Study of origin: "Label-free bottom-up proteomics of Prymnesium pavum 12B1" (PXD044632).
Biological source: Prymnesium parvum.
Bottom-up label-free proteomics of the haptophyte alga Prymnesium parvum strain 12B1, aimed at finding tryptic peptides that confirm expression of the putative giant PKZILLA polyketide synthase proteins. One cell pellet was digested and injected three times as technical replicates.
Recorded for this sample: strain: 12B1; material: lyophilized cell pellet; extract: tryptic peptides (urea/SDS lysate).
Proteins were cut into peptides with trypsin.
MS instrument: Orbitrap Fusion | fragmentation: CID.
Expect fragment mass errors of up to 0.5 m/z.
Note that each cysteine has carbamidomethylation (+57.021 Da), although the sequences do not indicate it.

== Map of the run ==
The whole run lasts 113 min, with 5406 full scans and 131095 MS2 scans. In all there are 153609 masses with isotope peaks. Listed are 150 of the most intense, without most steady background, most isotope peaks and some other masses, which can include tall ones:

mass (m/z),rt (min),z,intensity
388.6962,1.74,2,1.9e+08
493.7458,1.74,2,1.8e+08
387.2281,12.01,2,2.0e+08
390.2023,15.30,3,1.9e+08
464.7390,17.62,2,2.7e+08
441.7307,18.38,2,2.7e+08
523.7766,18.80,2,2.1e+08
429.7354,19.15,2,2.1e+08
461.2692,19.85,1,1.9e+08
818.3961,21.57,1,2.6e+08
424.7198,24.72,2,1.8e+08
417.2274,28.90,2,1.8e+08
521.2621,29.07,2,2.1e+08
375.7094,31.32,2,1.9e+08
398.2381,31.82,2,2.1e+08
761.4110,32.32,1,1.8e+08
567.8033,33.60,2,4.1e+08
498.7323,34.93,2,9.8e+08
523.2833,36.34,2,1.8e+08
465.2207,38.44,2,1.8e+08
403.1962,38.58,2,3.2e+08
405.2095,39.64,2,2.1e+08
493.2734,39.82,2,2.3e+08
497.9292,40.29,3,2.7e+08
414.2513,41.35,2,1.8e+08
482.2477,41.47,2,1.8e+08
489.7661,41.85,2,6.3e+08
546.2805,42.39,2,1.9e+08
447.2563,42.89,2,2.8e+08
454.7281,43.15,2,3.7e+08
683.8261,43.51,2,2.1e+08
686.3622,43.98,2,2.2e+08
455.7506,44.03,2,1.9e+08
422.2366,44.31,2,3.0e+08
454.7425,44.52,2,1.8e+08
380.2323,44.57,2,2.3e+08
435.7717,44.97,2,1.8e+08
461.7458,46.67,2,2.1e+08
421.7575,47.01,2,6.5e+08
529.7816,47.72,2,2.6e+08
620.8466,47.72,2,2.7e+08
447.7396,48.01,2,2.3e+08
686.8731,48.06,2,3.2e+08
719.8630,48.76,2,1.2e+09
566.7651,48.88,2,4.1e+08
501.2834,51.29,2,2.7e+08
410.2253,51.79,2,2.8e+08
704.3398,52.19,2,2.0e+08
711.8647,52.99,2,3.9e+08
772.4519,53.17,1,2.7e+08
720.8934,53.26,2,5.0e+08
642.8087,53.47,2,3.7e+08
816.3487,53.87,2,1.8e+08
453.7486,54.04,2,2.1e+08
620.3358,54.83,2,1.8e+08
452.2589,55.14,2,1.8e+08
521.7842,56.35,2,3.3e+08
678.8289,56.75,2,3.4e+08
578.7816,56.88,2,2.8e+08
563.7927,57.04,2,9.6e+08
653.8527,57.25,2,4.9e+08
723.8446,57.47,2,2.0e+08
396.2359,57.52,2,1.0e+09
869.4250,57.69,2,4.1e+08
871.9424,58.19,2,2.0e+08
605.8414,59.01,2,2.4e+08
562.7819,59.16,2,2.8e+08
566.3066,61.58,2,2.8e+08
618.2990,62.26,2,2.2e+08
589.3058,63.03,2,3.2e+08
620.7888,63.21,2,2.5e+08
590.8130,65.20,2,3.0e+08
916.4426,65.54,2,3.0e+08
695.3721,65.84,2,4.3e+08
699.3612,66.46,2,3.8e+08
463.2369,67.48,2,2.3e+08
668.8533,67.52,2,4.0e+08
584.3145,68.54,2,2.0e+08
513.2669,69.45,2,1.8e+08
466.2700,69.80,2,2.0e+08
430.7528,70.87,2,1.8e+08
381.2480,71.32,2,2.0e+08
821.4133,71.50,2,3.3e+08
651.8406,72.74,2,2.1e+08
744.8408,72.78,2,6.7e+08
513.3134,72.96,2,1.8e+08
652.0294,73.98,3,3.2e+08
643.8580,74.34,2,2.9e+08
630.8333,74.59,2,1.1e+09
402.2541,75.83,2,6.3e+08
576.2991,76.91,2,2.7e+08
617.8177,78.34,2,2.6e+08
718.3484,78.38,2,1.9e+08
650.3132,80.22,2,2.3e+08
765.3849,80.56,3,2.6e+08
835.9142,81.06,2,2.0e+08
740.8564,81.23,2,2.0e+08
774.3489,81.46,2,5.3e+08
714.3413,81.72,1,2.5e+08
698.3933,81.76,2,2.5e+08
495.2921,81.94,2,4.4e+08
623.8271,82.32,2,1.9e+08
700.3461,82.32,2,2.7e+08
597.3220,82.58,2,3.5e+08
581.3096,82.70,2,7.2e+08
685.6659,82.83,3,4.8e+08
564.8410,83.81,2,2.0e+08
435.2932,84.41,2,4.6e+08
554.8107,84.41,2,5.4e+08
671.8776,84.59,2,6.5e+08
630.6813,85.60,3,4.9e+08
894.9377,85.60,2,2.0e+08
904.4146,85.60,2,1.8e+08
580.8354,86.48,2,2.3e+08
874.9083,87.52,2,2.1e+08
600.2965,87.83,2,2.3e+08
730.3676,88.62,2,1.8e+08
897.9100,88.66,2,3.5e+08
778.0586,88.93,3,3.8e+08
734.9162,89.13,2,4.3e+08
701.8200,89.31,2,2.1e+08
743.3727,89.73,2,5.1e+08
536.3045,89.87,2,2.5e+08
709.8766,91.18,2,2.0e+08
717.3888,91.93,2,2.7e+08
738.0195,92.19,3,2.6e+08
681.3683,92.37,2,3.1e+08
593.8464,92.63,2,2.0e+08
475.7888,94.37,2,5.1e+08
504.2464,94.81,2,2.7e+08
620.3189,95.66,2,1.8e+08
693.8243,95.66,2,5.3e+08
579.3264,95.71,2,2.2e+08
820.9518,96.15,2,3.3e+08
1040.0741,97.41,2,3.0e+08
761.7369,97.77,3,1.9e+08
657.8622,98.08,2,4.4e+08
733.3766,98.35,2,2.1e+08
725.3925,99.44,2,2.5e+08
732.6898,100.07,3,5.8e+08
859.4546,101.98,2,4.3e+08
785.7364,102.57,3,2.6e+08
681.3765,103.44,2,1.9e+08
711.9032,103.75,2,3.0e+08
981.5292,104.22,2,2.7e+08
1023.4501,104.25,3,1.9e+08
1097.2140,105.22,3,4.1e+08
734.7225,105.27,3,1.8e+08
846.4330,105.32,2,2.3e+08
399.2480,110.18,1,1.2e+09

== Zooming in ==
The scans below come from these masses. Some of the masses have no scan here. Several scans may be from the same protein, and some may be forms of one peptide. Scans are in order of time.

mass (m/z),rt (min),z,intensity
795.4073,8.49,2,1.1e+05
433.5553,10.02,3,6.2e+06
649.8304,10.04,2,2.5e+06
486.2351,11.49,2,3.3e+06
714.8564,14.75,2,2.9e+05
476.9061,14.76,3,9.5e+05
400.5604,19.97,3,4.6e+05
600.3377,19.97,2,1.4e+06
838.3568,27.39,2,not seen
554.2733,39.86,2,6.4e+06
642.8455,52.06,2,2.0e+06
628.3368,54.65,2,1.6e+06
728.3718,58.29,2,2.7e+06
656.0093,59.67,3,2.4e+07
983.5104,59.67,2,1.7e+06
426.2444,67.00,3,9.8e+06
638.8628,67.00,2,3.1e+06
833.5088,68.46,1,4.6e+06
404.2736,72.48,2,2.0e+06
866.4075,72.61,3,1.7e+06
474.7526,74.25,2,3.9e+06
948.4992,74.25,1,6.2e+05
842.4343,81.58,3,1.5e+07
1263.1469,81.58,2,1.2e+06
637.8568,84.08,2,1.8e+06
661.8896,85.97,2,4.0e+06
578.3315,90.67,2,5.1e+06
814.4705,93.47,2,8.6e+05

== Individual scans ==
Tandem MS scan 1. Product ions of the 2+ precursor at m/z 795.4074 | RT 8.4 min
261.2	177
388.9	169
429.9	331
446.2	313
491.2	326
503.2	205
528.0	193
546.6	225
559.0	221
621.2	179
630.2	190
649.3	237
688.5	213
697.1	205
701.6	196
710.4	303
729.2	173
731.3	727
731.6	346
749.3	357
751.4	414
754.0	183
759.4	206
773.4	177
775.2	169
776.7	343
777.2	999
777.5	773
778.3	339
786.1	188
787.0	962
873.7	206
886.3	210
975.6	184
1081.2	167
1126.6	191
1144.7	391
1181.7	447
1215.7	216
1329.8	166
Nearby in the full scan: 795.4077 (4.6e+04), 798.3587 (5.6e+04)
Fragment assignments: 731.3 -> y7, 1181.7 -> y11, 1144.7 -> b11, 446.2 -> y4, 710.4 -> y13^2+, 546.6 -> b5, 1215.7 -> b12, 701.6 -> y13-H2O^2+, 1126.6 -> b11-H2O, 261.2 -> y2, 1329.8 -> b13
Peptide: VATHHNQAATIANNK
Confidence: very high

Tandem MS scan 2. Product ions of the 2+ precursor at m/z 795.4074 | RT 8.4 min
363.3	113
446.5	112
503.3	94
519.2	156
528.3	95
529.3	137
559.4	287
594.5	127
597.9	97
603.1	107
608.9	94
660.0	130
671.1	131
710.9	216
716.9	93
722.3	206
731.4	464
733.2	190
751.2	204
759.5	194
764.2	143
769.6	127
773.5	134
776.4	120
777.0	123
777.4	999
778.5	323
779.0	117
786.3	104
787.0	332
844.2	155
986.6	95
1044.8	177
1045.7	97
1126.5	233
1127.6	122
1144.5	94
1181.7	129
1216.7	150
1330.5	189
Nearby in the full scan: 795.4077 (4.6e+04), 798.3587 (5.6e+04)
Same precursor as scan 1 and at about the same time. The peaks in common include scan 1's b11, y4, y7 and y11.
Fragment assignments: 731.4 -> y7, 559.4 -> y5, 1126.5 -> b11-H2O, 1044.8 -> y10, 1181.7 -> y11, 446.5 -> y4, 786.3 -> precursor-H2O^2+, 1045.7 -> y10 isotope, 528.3 -> b5-H2O, 1144.5 -> b11
Peptide: VATHHNQAATIANNK
Confidence: very high

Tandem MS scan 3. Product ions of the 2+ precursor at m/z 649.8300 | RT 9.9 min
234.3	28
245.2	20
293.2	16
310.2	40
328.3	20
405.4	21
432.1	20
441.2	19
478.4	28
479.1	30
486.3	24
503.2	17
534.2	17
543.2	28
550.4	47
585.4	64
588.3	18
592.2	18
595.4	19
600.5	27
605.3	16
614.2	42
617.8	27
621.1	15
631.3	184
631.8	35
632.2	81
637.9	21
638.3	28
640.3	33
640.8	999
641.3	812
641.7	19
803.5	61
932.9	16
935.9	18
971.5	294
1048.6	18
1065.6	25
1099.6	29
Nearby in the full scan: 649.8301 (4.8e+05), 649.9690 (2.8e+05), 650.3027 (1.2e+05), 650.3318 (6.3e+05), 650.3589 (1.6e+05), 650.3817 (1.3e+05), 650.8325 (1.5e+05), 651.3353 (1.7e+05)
Fragment assignments: 640.8 -> precursor-H2O^2+, 971.5 -> y9, 550.4 -> y10^2+, 310.2 -> b3-H2O, 1099.6 -> y10, 234.3 -> y2, 1065.6 -> b10, 486.3 -> y9^2+, 328.3 -> b3, 1048.6 -> b10-NH3
Peptide: QAKPAPVEDESK
Confidence: very high

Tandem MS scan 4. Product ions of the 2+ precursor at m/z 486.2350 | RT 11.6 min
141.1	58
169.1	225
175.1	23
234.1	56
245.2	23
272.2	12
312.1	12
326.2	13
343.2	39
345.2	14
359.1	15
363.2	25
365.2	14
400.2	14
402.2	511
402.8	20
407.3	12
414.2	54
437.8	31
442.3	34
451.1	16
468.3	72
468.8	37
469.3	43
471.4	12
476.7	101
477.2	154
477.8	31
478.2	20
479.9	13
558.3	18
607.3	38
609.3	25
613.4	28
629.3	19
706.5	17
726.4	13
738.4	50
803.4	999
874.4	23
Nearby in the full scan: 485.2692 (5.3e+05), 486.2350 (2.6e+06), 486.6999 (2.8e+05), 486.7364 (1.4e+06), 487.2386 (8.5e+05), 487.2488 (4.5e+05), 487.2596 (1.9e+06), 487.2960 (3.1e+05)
Fragment assignments: 803.4 -> y7, 402.2 -> y7^2+, 169.1 -> b2, 477.2 -> precursor-H2O^2+, 141.1 -> a2, 234.1 -> y2, 738.4 -> b7, 607.3 -> y5, 437.8 -> y8^2+, 363.2 -> y3, 609.3 -> b6, 874.4 -> y8, 365.2 -> b4
Peptide: PAPVEDESK
Confidence: very high

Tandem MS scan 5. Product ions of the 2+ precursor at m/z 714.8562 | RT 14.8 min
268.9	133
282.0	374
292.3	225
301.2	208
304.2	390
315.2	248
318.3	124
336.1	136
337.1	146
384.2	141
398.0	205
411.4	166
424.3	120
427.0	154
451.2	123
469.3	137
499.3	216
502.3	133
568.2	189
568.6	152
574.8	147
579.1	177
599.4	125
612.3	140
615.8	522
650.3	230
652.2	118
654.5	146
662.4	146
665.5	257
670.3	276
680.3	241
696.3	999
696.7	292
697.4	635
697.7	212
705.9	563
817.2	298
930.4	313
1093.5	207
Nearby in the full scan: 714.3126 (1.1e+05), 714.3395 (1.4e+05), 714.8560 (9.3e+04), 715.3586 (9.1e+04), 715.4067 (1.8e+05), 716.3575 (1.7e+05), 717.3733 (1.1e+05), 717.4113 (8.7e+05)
Fragment assignments: 705.9 -> precursor-H2O^2+, 615.8 -> y10^2+, 930.4 -> y8, 817.2 -> y7, 665.5 -> y11^2+, 680.3 -> y6, 499.3 -> b4, 1093.5 -> y9, 612.3 -> b5, 336.1 -> b3
Peptide: VVHYLHSSTEEK
Confidence: very high

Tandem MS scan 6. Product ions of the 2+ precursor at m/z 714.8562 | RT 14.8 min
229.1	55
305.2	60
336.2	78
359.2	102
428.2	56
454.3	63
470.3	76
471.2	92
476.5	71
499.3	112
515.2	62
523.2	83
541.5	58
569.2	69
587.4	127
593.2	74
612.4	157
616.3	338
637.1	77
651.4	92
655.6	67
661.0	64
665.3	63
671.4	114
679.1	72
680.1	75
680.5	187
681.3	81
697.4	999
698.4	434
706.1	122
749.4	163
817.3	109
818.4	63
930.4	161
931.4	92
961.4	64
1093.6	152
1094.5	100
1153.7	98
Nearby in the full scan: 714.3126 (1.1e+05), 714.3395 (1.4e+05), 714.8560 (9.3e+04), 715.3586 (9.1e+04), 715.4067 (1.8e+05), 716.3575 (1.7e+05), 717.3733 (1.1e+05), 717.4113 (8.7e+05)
Same precursor as scan 5 and at about the same time. Shared peaks include scan 5's b3, b4, b5, y6, y7, y8, y9 and y11^2+.
Fragment assignments: 680.5 -> y6, 749.4 -> b6, 930.4 -> y8, 612.4 -> b5, 1093.6 -> y9, 706.1 -> precursor-H2O^2+, 499.3 -> b4, 817.3 -> y7, 1094.5 -> y9 isotope, 1153.7 -> b10, 931.4 -> y8 isotope, 471.2 -> a4, 681.3 -> y6 isotope, 336.2 -> b3, 593.2 -> y5, 665.3 -> y11^2+
Peptide: VVHYLHSSTEEK
Confidence: very high

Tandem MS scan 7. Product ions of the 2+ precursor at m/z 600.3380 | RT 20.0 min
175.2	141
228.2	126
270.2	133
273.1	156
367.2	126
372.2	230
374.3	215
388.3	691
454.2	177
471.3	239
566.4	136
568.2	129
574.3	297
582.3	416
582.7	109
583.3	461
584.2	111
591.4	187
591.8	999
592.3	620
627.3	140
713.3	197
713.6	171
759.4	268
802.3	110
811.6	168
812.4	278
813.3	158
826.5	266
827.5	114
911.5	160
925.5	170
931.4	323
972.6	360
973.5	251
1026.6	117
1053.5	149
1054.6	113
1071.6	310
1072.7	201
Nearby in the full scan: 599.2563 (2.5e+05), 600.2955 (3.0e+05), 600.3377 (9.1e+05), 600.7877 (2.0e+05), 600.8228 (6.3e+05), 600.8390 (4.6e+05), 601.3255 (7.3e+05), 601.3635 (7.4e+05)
Fragment assignments: 592.3 -> precursor-NH3^2+, 972.6 -> y9, 1071.6 -> y10, 574.3 -> y5, 759.4 -> y7, 826.5 -> b8, 973.5 -> y9 isotope, 374.3 -> y3, 1072.7 -> y10 isotope, 591.4 -> precursor-H2O^2+, 925.5 -> b9, 1053.5 -> b10, 228.2 -> b2, 827.5 -> b8 isotope
Peptide: KVNVNAAEVQK
Confidence: very high

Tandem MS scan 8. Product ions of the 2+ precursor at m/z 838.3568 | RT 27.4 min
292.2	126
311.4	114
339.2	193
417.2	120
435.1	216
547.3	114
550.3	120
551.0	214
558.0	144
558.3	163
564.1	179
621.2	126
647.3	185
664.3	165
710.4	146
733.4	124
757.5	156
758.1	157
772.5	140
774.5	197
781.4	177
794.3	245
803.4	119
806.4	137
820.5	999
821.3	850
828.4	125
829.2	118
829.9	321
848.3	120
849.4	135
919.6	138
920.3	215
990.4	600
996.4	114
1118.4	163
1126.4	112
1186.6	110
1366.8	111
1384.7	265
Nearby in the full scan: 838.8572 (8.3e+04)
Fragment assignments: 990.4 -> y10, 1118.4 -> y11, 558.3 -> b5, 757.5 -> b7, 919.6 -> y9, 828.4 -> b8, 733.4 -> y7, 848.3 -> y8, 547.3 -> y5, 996.4 -> b10-H2O
Peptide: SQENVQAADADDGEAR
Confidence: high

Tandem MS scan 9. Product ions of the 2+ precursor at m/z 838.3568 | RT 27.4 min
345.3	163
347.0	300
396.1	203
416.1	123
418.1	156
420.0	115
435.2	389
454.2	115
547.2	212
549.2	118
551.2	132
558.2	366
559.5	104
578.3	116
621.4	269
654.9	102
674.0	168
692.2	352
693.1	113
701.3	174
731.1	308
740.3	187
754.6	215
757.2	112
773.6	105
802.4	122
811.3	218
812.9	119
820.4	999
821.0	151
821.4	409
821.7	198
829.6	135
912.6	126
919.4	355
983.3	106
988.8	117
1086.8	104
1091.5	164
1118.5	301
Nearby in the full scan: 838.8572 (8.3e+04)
The same precursor as scan 8 and at about the same time. Shared peaks include scan 8's b5, b7, y5, y9 and y11.
Fragment assignments: 558.2 -> b5, 919.4 -> y9, 731.1 -> y14^2+, 1118.5 -> y11, 811.3 -> b8-NH3, 547.2 -> y5, 740.3 -> b7-NH3, 345.3 -> b3, 829.6 -> precursor-H2O^2+, 757.2 -> b7
Peptide: SQENVQAADADDGEAR
Confidence: high

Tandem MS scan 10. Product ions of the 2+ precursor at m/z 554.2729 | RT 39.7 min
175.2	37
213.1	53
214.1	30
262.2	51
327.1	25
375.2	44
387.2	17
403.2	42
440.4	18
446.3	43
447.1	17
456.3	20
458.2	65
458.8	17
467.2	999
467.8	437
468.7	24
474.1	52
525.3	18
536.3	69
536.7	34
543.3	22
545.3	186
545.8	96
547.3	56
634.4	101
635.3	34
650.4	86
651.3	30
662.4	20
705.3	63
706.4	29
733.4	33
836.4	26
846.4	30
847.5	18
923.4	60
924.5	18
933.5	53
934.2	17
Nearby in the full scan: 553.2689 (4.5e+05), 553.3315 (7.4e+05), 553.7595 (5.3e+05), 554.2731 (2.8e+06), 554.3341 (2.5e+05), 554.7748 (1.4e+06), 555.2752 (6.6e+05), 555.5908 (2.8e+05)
Fragment assignments: 467.2 -> y9^2+, 545.3 -> precursor-H2O^2+, 634.4 -> y6, 547.3 -> y5, 474.1 -> b5, 262.2 -> y2, 446.3 -> y4, 403.2 -> b4, 635.3 -> y6 isotope, 733.4 -> b8, 846.4 -> b9, 836.4 -> y8, 543.3 -> b6-H2O, 662.4 -> b7, 847.5 -> b9 isotope, 447.1 -> y4 isotope
Peptide: SSPMASTALSR
Confidence: very high

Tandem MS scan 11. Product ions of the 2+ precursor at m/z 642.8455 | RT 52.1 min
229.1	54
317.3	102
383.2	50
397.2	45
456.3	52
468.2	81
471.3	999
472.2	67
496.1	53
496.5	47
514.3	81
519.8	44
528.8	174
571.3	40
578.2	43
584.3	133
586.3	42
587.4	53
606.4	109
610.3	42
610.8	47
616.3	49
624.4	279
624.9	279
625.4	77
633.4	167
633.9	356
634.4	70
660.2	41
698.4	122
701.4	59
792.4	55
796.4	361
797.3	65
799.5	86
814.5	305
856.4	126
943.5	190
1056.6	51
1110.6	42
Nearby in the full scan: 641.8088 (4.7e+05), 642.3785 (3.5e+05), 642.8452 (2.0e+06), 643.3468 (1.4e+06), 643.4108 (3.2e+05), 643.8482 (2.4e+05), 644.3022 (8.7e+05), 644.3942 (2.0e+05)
Fragment assignments: 471.3 -> y4, 796.4 -> b8-H2O, 633.9 -> precursor-H2O^2+, 814.5 -> b8, 943.5 -> y9, 528.8 -> y10^2+, 584.3 -> y5, 856.4 -> y8, 698.4 -> y6, 799.5 -> y7, 468.2 -> b5-H2O, 701.4 -> b7, 229.1 -> b2, 587.4 -> b6, 1056.6 -> y10, 519.8 -> y10-H2O^2+, 1110.6 -> b11
Peptide: EVLSGTNLPAQR
Confidence: very high

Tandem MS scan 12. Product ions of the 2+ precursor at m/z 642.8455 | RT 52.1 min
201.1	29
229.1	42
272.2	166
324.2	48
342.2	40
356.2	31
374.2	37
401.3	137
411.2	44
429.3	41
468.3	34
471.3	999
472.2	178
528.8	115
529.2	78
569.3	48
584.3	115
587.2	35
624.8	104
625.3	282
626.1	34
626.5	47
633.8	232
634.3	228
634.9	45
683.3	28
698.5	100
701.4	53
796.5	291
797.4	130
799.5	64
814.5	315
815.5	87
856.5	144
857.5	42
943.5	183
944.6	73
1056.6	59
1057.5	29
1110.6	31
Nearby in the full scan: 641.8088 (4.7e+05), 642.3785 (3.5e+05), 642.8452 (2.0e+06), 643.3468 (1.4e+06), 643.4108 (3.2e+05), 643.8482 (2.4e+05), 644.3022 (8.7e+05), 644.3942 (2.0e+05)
The same precursor as scan 11 and at about the same time. Shared peaks include scan 11's y4, y5, y6, y7, y8, y9, y10 and y10^2+.
Fragment assignments: 471.3 -> y4, 814.5 -> b8, 796.5 -> b8-H2O, 633.8 -> precursor-H2O^2+, 943.5 -> y9, 472.2 -> y4 isotope, 856.5 -> y8, 401.3 -> a4, 584.3 -> y5, 528.8 -> y10^2+, 698.5 -> y6, 815.5 -> b8 isotope, 944.6 -> y9 isotope, 799.5 -> y7, 1056.6 -> y10, 701.4 -> b7, 569.3 -> b6-H2O, 324.2 -> b3-H2O, 411.2 -> b4-H2O, 229.1 -> b2, 857.5 -> y8 isotope, 429.3 -> b4, 342.2 -> b3, 374.2 -> y3, 468.3 -> b5-H2O, 1110.6 -> b11, 356.2 -> y3-H2O, 1057.5 -> y10 isotope, 201.1 -> a2, 683.3 -> b7-H2O
Peptide: EVLSGTNLPAQR
Confidence: very high

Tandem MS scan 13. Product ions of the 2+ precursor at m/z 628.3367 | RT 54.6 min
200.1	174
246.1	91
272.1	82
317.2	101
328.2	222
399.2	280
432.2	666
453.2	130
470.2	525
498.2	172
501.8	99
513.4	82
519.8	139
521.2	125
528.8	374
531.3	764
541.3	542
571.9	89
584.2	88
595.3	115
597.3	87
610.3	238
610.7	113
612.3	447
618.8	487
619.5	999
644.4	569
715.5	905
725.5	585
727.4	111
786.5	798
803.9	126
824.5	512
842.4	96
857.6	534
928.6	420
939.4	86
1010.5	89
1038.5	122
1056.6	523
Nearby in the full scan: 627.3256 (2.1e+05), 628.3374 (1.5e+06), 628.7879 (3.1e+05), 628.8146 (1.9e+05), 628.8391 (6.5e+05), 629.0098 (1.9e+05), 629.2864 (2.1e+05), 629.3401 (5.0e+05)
Fragment assignments: 619.5 -> precursor-H2O^2+, 715.5 -> y7, 786.5 -> y8, 531.3 -> y5, 432.2 -> y4, 725.5 -> b8, 644.4 -> y6, 541.3 -> b6, 857.6 -> y9, 470.2 -> b5, 1056.6 -> y11, 824.5 -> b9, 612.3 -> b7, 928.6 -> y10, 528.8 -> y11^2+, 399.2 -> b4, 328.2 -> b3, 200.1 -> b2, 519.8 -> y11-H2O^2+, 453.2 -> b5-NH3, 1038.5 -> y11-H2O, 595.3 -> b7-NH3, 317.2 -> y3, 246.1 -> y2, 1010.5 -> b11, 939.4 -> b10, 513.4 -> y5-H2O or a6
Peptide: AQQAAAAIVDAAR
Confidence: very high

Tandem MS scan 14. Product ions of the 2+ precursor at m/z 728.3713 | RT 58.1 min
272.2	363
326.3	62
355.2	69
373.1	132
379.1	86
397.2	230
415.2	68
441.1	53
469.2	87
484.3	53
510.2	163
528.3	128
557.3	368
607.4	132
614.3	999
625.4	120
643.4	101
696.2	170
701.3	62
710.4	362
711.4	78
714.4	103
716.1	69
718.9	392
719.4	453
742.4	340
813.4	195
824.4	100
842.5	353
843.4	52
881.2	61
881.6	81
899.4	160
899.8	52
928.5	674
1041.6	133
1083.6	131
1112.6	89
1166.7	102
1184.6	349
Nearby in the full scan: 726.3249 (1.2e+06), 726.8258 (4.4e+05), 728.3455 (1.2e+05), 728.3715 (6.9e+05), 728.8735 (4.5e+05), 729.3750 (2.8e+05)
Fragment assignments: 614.3 -> y6, 928.5 -> y9, 719.4 -> precursor-H2O^2+, 557.3 -> y5, 272.2 -> y2, 842.5 -> b8, 1184.6 -> b12, 742.4 -> y7, 397.2 -> b4-H2O, 813.4 -> y8, 510.2 -> b5-H2O, 899.4 -> b9, 1041.6 -> y10, 607.4 -> y12^2+, 373.1 -> y3, 1083.6 -> b11, 528.3 -> b5, 625.4 -> b6-H2O, 714.4 -> b7, 1166.7 -> b12-H2O, 643.4 -> b6, 824.4 -> b8-H2O, 1112.6 -> y11, 881.6 -> b9-H2O, 355.2 -> y3-H2O, 415.2 -> b4, 326.3 -> b3-H2O, 843.4 -> b8 isotope
Peptide: ELTALDAQGPSTPR
Confidence: very high

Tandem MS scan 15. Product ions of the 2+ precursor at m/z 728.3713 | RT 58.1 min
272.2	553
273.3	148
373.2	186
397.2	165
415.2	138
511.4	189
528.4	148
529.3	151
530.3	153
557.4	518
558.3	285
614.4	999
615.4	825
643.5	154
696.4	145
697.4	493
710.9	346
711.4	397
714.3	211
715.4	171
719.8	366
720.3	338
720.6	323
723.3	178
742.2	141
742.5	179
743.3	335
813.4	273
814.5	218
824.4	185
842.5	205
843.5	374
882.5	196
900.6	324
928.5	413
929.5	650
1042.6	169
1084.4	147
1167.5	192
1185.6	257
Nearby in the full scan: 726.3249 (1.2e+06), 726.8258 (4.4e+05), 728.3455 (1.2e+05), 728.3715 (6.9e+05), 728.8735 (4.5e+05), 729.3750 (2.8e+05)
Same precursor as scan 14 and at about the same time. Recurring here: that scan's b8, y2, y3, y5, y6, y7, y8 and y9.
Fragment assignments: 614.4 -> y6, 272.2 -> y2, 557.4 -> y5, 928.5 -> y9, 719.8 -> precursor-H2O^2+, 813.4 -> y8, 714.3 -> b7, 842.5 -> b8, 882.5 -> b9-NH3, 1167.5 -> b12-NH3, 373.2 -> y3, 824.4 -> b8-H2O, 742.5 -> y7, 397.2 -> b4-H2O, 643.5 -> b6, 528.4 -> b5, 696.4 -> b7-H2O, 415.2 -> b4
Peptide: ELTALDAQGPSTPR
Confidence: very high

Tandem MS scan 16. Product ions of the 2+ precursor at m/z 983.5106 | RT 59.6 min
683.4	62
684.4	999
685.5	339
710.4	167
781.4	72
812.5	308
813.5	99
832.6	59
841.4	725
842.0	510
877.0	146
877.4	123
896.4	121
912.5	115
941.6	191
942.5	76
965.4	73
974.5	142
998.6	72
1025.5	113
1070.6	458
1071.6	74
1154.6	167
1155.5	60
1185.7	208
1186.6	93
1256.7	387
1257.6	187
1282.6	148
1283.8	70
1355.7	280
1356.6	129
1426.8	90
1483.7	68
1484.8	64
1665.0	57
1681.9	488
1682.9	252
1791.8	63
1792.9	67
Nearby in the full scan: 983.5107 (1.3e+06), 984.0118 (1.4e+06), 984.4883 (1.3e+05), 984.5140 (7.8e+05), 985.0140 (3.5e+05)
Fragment assignments: 684.4 -> y6, 841.4 -> y16^2+, 1681.9 -> y16, 1070.6 -> y9, 1256.7 -> y11, 685.5 -> y6 isotope, 812.5 -> y7, 1355.7 -> y12, 1682.9 -> y16 isotope, 1185.7 -> y10, 941.6 -> y8, 1257.6 -> y11 isotope, 1154.6 -> b13, 710.4 -> b9, 1282.6 -> b14, 877.0 -> y17^2+, 974.5 -> precursor-H2O^2+, 1356.6 -> y12 isotope, 896.4 -> b11, 912.5 -> y18^2+, 1025.5 -> b12, 813.5 -> y7 isotope, 1186.6 -> y10 isotope, 1426.8 -> y13, 942.5 -> y8 isotope, 1071.6 -> y9 isotope, 781.4 -> b10, 1283.8 -> b14 isotope, 1483.7 -> y14, 1792.9 -> b19 isotope, 1484.8 -> y14 isotope, 1791.8 -> b19, 1155.5 -> b13 isotope, 832.6 -> y16-H2O^2+, 1665.0 -> y16-NH3
Peptide: AAAAPTGAVADEEKPGLLER
Confidence: very high

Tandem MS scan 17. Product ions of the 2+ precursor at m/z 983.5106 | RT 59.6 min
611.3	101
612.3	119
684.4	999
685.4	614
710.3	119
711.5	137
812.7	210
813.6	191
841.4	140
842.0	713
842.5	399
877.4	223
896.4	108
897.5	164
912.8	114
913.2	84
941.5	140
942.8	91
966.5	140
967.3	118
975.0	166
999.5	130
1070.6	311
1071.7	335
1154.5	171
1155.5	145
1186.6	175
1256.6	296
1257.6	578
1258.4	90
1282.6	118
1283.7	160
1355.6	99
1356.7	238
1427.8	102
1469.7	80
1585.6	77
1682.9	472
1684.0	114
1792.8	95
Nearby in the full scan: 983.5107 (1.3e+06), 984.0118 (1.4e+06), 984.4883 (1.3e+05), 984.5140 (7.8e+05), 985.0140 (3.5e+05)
The same precursor as scan 16 and at about the same time. The peaks in common include scan 16's y7, y8, y9, y11, y12, y16^2+, y17^2+ and y18^2+.
Fragment assignments: 684.4 -> y6, 1070.6 -> y9, 1256.6 -> y11, 877.4 -> y17^2+, 812.7 -> y7, 1154.5 -> b13, 1155.5 -> b13 isotope, 841.4 -> y16^2+, 941.5 -> y8, 710.3 -> b9, 1282.6 -> b14, 912.8 -> y18^2+, 896.4 -> b11, 611.3 -> b8, 1355.6 -> y12
Peptide: AAAAPTGAVADEEKPGLLER
Confidence: high

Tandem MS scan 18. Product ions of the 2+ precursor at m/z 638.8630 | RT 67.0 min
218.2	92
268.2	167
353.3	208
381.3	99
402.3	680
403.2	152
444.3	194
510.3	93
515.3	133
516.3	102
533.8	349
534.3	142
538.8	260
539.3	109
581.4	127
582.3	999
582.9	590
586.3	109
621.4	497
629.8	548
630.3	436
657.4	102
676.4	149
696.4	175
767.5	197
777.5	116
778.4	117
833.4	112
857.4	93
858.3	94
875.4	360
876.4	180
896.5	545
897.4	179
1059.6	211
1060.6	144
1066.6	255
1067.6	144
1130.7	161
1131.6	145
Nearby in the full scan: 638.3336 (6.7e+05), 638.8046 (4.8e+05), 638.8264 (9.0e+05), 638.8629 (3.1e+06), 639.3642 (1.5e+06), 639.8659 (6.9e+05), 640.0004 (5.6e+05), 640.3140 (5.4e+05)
Fragment assignments: 582.3 -> y11^2+, 629.8 -> precursor-H2O^2+, 896.5 -> y8, 533.8 -> y10^2+, 1066.6 -> y10, 1059.6 -> b10, 353.3 -> a4, 767.5 -> y7, 444.3 -> y4, 897.4 -> y8 isotope, 696.4 -> y6, 268.2 -> b3, 1130.7 -> b11, 1131.6 -> b11 isotope, 1067.6 -> y10 isotope, 1060.6 -> b10 isotope, 581.4 -> b6, 833.4 -> b8, 381.3 -> b4, 510.3 -> b5, 218.2 -> y2
Peptide: LPGIEAHDLIAK
Confidence: very high

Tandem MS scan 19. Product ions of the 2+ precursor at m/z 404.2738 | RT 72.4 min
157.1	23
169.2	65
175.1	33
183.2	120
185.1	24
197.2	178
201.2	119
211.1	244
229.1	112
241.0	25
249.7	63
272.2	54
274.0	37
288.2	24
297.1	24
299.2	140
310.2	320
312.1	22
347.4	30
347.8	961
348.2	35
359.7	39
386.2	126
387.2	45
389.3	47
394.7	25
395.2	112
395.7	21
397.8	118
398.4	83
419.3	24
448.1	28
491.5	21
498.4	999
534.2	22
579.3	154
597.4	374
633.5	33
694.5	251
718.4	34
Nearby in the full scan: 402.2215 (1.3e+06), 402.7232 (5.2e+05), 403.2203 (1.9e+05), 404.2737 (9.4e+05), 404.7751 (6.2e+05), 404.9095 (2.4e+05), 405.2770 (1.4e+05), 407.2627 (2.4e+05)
Fragment assignments: 498.4 -> y4, 347.8 -> y6^2+, 597.4 -> y5, 310.2 -> b3, 694.5 -> y6, 211.1 -> b2, 299.2 -> y5^2+, 183.2 -> a2, 395.2 -> precursor-H2O^2+, 249.7 -> y4^2+, 389.3 -> b4-H2O, 633.5 -> b6, 175.1 -> y1, 288.2 -> y2, 157.1 -> y1-H2O
Peptide: IPVPILR
Confidence: very high

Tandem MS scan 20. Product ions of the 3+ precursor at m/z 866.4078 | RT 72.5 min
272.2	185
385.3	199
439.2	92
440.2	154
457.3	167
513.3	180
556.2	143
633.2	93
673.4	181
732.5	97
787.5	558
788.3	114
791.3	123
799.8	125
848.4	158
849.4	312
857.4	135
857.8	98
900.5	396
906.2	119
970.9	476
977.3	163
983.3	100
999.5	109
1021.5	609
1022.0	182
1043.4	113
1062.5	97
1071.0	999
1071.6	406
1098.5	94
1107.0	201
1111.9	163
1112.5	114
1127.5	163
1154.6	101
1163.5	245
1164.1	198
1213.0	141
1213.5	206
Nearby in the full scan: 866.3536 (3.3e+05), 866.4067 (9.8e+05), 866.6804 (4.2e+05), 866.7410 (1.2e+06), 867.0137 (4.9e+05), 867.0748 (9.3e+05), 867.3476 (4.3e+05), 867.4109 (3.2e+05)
Fragment assignments: 1071.0 -> y19^2+, 1021.5 -> y18^2+, 787.5 -> y7, 970.9 -> y17^2+, 900.5 -> y8, 849.4 -> b16^2+, 1163.5 -> b22^2+, 1213.5 -> y22^2+, 1107.0 -> b21^2+, 385.3 -> y3, 272.2 -> y2, 673.4 -> y6, 513.3 -> y5, 457.3 -> b5, 1127.5 -> y20^2+, 440.2 -> b5-NH3, 556.2 -> b6, 799.8 -> b15^2+, 906.2 -> b17^2+, 788.3 -> y7 isotope, 1043.4 -> b19^2+, 999.5 -> y9, 1154.6 -> b22-H2O^2+, 1098.5 -> b21-NH3^2+ or b21-H2O^2+, 439.2 -> b5-H2O or y4-NH3
Peptide: TAGNIVTGDDHQTQCVINCGALPR
Confidence: very high

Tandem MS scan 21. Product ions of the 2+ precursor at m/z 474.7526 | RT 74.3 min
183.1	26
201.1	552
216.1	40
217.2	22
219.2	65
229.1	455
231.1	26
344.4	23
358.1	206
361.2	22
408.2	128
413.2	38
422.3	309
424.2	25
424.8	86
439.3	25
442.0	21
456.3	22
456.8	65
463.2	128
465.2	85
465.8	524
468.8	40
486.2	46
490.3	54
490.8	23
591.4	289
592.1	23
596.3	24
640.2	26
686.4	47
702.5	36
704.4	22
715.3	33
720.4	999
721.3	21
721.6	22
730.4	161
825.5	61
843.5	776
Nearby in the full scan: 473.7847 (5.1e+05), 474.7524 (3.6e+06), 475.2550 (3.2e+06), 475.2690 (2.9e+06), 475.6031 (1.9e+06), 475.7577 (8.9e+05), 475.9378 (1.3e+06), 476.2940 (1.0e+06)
Fragment assignments: 720.4 -> y6, 843.5 -> b7, 201.1 -> a2, 465.8 -> precursor-H2O^2+, 229.1 -> b2, 422.3 -> b7^2+, 591.4 -> y5, 358.1 -> b3, 730.4 -> b6, 463.2 -> y4, 408.2 -> y7-H2O^2+, 219.2 -> y2, 825.5 -> b7-H2O, 486.2 -> b4, 721.3 -> y6 isotope
Peptide: DLEKPFLS
Confidence: very high

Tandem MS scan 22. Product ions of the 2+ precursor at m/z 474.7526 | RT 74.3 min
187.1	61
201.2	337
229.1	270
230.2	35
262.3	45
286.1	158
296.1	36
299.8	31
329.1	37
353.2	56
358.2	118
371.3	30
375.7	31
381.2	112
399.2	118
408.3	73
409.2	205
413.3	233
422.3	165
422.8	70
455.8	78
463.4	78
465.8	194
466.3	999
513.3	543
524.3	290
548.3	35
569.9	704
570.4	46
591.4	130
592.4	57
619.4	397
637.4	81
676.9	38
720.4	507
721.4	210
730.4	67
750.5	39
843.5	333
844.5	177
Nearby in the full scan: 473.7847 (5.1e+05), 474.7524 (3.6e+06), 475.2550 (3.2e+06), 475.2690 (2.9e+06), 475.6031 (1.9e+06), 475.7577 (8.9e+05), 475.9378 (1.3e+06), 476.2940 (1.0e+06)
The same precursor as scan 21 and at about the same time. The peaks in common include scan 21's b2, b3, b6, b7, b7^2+, y4, y5 and y6.
Fragment assignments: 720.4 -> y6, 201.2 -> a2, 843.5 -> b7, 229.1 -> b2, 721.4 -> y6 isotope, 465.8 -> precursor-H2O^2+, 844.5 -> b7 isotope, 422.3 -> b7^2+, 591.4 -> y5, 358.2 -> b3, 463.4 -> y4, 408.3 -> y7-H2O^2+, 730.4 -> b6, 592.4 -> y5 isotope, 296.1 -> y5^2+
Peptide: DLEKPFLS
Confidence: very high

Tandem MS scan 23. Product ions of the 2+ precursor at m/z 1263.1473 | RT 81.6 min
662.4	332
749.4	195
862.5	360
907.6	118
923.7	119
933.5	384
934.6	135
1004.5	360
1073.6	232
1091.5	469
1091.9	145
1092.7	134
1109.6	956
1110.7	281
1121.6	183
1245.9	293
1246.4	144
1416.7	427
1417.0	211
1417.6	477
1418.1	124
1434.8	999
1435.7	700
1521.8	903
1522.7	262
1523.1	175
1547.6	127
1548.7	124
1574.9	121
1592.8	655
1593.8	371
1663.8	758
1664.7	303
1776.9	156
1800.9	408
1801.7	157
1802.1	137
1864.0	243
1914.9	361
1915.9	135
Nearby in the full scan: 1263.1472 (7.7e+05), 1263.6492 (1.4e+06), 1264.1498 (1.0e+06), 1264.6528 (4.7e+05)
Fragment assignments: 1434.8 -> y13, 1109.6 -> y10, 1521.8 -> y14, 1663.8 -> y16, 1435.7 -> y13 isotope, 1592.8 -> y15, 1091.5 -> b11, 1416.7 -> b14, 1800.9 -> y17, 933.5 -> b9, 1593.8 -> y15 isotope, 1914.9 -> y18, 862.5 -> b8, 1004.5 -> b10, 662.4 -> y5, 1664.7 -> y16 isotope, 1110.7 -> y10 isotope, 1522.7 -> y14 isotope, 1864.0 -> b19, 1073.6 -> b11-H2O, 749.4 -> y6, 1121.6 -> y21^2+, 1776.9 -> b18, 1915.9 -> y18 isotope, 934.6 -> b9 isotope, 1574.9 -> y15-H2O, 907.6 -> y8
Peptide: SPVITLNHAASPLDTTSASPYVQR
Confidence: high

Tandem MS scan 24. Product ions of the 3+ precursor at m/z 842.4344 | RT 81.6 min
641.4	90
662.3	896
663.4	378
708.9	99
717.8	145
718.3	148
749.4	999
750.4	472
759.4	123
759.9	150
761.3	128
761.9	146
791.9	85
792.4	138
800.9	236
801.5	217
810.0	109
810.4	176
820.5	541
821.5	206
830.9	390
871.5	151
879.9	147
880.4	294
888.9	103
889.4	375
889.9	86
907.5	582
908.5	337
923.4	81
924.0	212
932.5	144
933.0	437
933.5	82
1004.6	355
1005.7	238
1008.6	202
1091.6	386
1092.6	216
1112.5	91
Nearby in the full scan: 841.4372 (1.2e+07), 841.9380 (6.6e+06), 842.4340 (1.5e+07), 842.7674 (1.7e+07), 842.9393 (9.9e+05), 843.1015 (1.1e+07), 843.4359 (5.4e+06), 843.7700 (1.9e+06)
The same neutral mass as scan 23, in a different charge state and at about the same time. Shared peaks include scan 23's b10, b11, y5, y6 and y8.
Fragment assignments: 749.4 -> y6, 662.3 -> y5, 907.5 -> y8, 820.5 -> y7, 750.4 -> y6 isotope, 1091.6 -> b11, 663.4 -> y5 isotope, 889.4 -> b18^2+, 1004.6 -> b10, 908.5 -> y8 isotope, 1005.7 -> b10 isotope, 800.9 -> b16-H2O^2+, 821.5 -> y7 isotope, 1008.6 -> y9, 761.9 -> y14^2+, 932.5 -> b19^2+, 759.4 -> b15^2+, 810.0 -> b16^2+, 708.9 -> b14^2+ or y13-H2O^2+
Peptide: SPVITLNHAASPLDTTSASPYVQR
Confidence: high

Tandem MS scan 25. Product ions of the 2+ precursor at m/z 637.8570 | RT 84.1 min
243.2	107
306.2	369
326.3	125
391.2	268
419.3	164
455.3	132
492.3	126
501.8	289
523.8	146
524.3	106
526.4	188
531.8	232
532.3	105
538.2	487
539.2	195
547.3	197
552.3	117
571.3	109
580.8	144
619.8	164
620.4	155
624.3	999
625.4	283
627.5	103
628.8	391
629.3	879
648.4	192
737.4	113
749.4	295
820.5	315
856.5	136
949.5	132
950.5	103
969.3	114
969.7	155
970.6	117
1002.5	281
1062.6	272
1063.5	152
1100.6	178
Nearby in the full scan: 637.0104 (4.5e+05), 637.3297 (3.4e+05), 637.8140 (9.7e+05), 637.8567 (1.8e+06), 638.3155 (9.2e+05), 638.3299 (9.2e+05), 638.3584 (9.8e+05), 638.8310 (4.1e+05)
Fragment assignments: 628.8 -> precursor-H2O^2+, 306.2 -> y2, 820.5 -> y7, 749.4 -> y6, 1062.6 -> y9, 531.8 -> y9^2+, 547.3 -> y4, 648.4 -> y5, 526.4 -> b5, 1100.6 -> b10, 419.3 -> y3, 969.7 -> b9, 1063.5 -> y9 isotope, 856.5 -> b8, 949.5 -> y8, 455.3 -> b4, 326.3 -> b3, 970.6 -> b9 isotope, 627.5 -> b6, 950.5 -> y8 isotope
Peptide: LVLEATTQLMR
Confidence: very high

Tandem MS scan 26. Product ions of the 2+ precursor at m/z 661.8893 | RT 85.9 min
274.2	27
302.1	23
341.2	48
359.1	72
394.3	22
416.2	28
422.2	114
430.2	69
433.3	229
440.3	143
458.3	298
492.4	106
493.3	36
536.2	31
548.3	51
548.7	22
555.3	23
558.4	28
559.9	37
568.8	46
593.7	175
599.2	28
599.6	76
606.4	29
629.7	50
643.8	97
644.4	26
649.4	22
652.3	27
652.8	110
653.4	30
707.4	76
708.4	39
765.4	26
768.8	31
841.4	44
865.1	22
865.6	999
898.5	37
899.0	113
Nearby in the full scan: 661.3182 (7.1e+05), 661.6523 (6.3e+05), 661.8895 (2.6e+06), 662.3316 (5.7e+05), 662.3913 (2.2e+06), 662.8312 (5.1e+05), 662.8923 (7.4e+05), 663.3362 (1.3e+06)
Fragment assignments: 865.6 -> y8, 458.3 -> b5, 433.3 -> y8^2+, 440.3 -> b5-H2O, 558.4 -> y5, 274.2 -> y2
Peptide: VSTGLPPIGNIVR
Confidence: very high

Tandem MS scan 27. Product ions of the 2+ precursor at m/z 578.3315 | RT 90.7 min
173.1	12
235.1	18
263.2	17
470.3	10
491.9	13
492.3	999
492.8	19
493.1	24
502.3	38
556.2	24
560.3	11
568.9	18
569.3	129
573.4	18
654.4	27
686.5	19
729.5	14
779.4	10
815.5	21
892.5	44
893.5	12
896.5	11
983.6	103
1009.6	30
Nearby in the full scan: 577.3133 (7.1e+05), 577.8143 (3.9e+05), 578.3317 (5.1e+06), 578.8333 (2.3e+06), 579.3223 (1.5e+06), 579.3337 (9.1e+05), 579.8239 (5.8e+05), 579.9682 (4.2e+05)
Fragment assignments: 492.3 -> y9^2+, 569.3 -> precursor-H2O^2+, 983.6 -> y9, 502.3 -> y4, 1009.6 -> b10, 654.4 -> b7, 556.2 -> y5-NH3, 815.5 -> y7, 173.1 -> b2, 896.5 -> b9, 470.3 -> b5
Peptide: ATPAELAEILK
Confidence: very high

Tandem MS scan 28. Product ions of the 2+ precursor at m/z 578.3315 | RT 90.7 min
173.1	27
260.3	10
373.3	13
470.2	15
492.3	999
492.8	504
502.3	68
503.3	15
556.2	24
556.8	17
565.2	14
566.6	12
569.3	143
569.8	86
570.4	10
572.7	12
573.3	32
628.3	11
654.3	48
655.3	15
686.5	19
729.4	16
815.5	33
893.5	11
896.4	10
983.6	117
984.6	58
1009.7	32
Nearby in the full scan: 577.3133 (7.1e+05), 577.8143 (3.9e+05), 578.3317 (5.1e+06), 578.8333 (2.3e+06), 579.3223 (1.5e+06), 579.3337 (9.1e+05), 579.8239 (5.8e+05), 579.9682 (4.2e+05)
The same precursor as scan 27 and at about the same time. Recurring here: scan 27's b2, b7, b10, y4, y7, y9 and y9^2+.
Fragment assignments: 492.3 -> y9^2+, 569.3 -> precursor-H2O^2+, 983.6 -> y9, 502.3 -> y4, 984.6 -> y9 isotope, 654.3 -> b7, 815.5 -> y7, 573.3 -> y5, 1009.7 -> b10, 173.1 -> b2, 556.2 -> y5-NH3, 655.3 -> b7 isotope, 503.3 -> y4 isotope, 373.3 -> y3
Peptide: ATPAELAEILK
Confidence: very high

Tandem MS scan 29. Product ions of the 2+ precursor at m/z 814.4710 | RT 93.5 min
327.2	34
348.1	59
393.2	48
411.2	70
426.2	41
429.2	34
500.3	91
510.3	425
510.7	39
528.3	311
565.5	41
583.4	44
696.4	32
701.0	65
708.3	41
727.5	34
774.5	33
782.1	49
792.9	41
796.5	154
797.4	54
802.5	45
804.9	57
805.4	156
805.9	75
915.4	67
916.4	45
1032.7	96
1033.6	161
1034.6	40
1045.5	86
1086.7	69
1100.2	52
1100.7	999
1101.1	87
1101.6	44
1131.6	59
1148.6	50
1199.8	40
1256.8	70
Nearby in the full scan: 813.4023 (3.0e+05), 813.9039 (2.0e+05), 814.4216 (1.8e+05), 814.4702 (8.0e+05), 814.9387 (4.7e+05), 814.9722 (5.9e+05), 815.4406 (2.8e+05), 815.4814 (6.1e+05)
Fragment assignments: 1100.7 -> y10, 510.3 -> b7-H2O, 528.3 -> b7, 805.4 -> precursor-H2O^2+, 500.3 -> a7, 1256.8 -> y12, 411.2 -> b6-H2O, 1199.8 -> y11, 429.2 -> b6, 696.4 -> b9
Peptide: GVSGAGVPATPVVLLYK
Confidence: high

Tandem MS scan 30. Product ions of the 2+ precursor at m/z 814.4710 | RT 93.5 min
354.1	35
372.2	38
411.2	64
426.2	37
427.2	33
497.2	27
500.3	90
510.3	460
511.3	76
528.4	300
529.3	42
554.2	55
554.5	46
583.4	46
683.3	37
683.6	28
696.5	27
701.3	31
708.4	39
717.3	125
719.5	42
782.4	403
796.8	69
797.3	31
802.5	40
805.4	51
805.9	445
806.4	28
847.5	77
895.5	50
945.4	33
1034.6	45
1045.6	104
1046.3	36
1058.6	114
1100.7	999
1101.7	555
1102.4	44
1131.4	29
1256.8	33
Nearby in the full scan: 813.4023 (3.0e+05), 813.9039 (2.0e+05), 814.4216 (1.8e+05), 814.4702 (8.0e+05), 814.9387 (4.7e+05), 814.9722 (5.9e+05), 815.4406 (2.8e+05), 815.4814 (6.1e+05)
Same precursor as scan 29 and at about the same time. The peaks in common include that scan's b7, b9, y10 and y12.
Fragment assignments: 1100.7 -> y10, 1101.7 -> y10 isotope, 510.3 -> b7-H2O, 805.9 -> precursor-H2O^2+, 528.4 -> b7, 717.3 -> y6-NH3, 500.3 -> a7, 511.3 -> b7-H2O isotope, 411.2 -> b6-H2O, 529.3 -> b7 isotope, 372.2 -> b5, 354.1 -> b5-H2O, 1256.8 -> y12, 797.3 -> b10, 696.5 -> b9
Peptide: GVSGAGVPATPVVLLYK
Confidence: low

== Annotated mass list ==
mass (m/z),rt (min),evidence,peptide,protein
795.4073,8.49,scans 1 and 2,VATHHNQAATIANNK,Uncharacterized protein (A0AB34K736)
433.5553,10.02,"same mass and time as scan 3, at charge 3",QAKPAPVEDESK,Ribosome biogenesis protein NOP53 (A0AB34IL11)
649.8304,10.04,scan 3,QAKPAPVEDESK,Ribosome biogenesis protein NOP53 (A0AB34IL11)
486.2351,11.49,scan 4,PAPVEDESK,Ribosome biogenesis protein NOP53 (A0AB34IL11)
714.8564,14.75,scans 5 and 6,VVHYLHSSTEEK,Cullin family profile domain-containing protein (A0AB34JW91)
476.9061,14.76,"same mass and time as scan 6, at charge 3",VVHYLHSSTEEK,Cullin family profile domain-containing protein (A0AB34JW91)
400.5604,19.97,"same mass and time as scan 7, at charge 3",KVNVNAAEVQK,RGS domain-containing protein (A0AB34JPF9)
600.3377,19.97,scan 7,KVNVNAAEVQK,RGS domain-containing protein (A0AB34JPF9)
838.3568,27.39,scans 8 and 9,SQENVQAADADDGEAR,HECT-type E3 ubiquitin transferase (A0AB34JQR4)
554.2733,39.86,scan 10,SSPMASTALSR,EamA domain-containing protein (A0AB34IEM2)
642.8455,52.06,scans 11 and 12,EVLSGTNLPAQR,RGS domain-containing protein (A0AB34JPF9)
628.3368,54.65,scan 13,AQQAAAAIVDAAR,Uncharacterized protein (A0AB34K736)
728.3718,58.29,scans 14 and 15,ELTALDAQGPSTPR,Ribosome biogenesis protein NOP53 (A0AB34IL11)
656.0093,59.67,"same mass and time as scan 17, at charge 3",AAAAPTGAVADEEKPGLLER,Ribosome biogenesis protein NOP53 (A0AB34IL11)
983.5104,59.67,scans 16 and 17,AAAAPTGAVADEEKPGLLER,Ribosome biogenesis protein NOP53 (A0AB34IL11)
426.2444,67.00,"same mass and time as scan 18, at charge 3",LPGIEAHDLIAK,EamA domain-containing protein (A0AB34IEM2)
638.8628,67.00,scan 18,LPGIEAHDLIAK,EamA domain-containing protein (A0AB34IEM2)
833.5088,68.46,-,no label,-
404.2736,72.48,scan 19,IPVPILR,Pre-mRNA-splicing factor 38 (A0AB34K295)
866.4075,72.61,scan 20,TAGNIVTGDDHQTQCVINCGALPR,Importin subunit alpha (A0AB34JKX6)
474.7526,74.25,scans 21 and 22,DLEKPFLS,EamA domain-containing protein (A0AB34IEM2)
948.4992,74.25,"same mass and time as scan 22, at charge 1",DLEKPFLS,EamA domain-containing protein (A0AB34IEM2)
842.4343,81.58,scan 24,SPVITLNHAASPLDTTSASPYVQR,EamA domain-containing protein (A0AB34IEM2)
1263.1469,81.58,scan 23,SPVITLNHAASPLDTTSASPYVQR,EamA domain-containing protein (A0AB34IEM2)
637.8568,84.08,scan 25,LVLEATTQLMR,Cullin family profile domain-containing protein (A0AB34JW91)
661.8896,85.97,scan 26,VSTGLPPIGNIVR,Cullin family profile domain-containing protein (A0AB34JW91)
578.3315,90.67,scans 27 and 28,ATPAELAEILK,EamA domain-containing protein (A0AB34IEM2)
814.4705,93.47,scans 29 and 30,GVSGAGVPATPVVLLYK,Pre-mRNA-splicing factor 38 (A0AB34K295)

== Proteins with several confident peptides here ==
- Scans 1, 2 and 13: 2 peptides of Uncharacterized protein (AB1Y20_001022, A0AB34K736). These scans cover residues 99-113 and 125-137 of its 153 residues.
- Scans 3, 4, 14, 15, 16 and 17: 4 peptides of Ribosome biogenesis protein NOP53 (AB1Y20_013265, A0AB34IL11). These scans cover residues 122-141, 224-235 and 255-268 of its 305 residues.
- Scans 5, 6, 25 and 26: 3 peptides of Cullin family profile domain-containing protein (AB1Y20_019847, A0AB34JW91). These scans cover residues 238-249, 296-308 and 698-708 of its 744 residues.
- Scans 7, 11 and 12: 2 peptides of RGS domain-containing protein (AB1Y20_018271, A0AB34JPF9). These scans cover residues 99-109 and 167-178 of its 468 residues.
- Scans 10, 18, 21, 22, 23, 24, 27 and 28: 5 peptides of EamA domain-containing protein (AB1Y20_014532, A0AB34IEM2). These scans cover residues 82-92, 368-414 and 423-430 of its 430 residues.
- Scans 19 and 29: 2 peptides of Pre-mRNA-splicing factor 38 (AB1Y20_015713, A0AB34K295). These scans cover residues 113-129 and 217-223 of its 297 residues. Scan 30 may belong here too.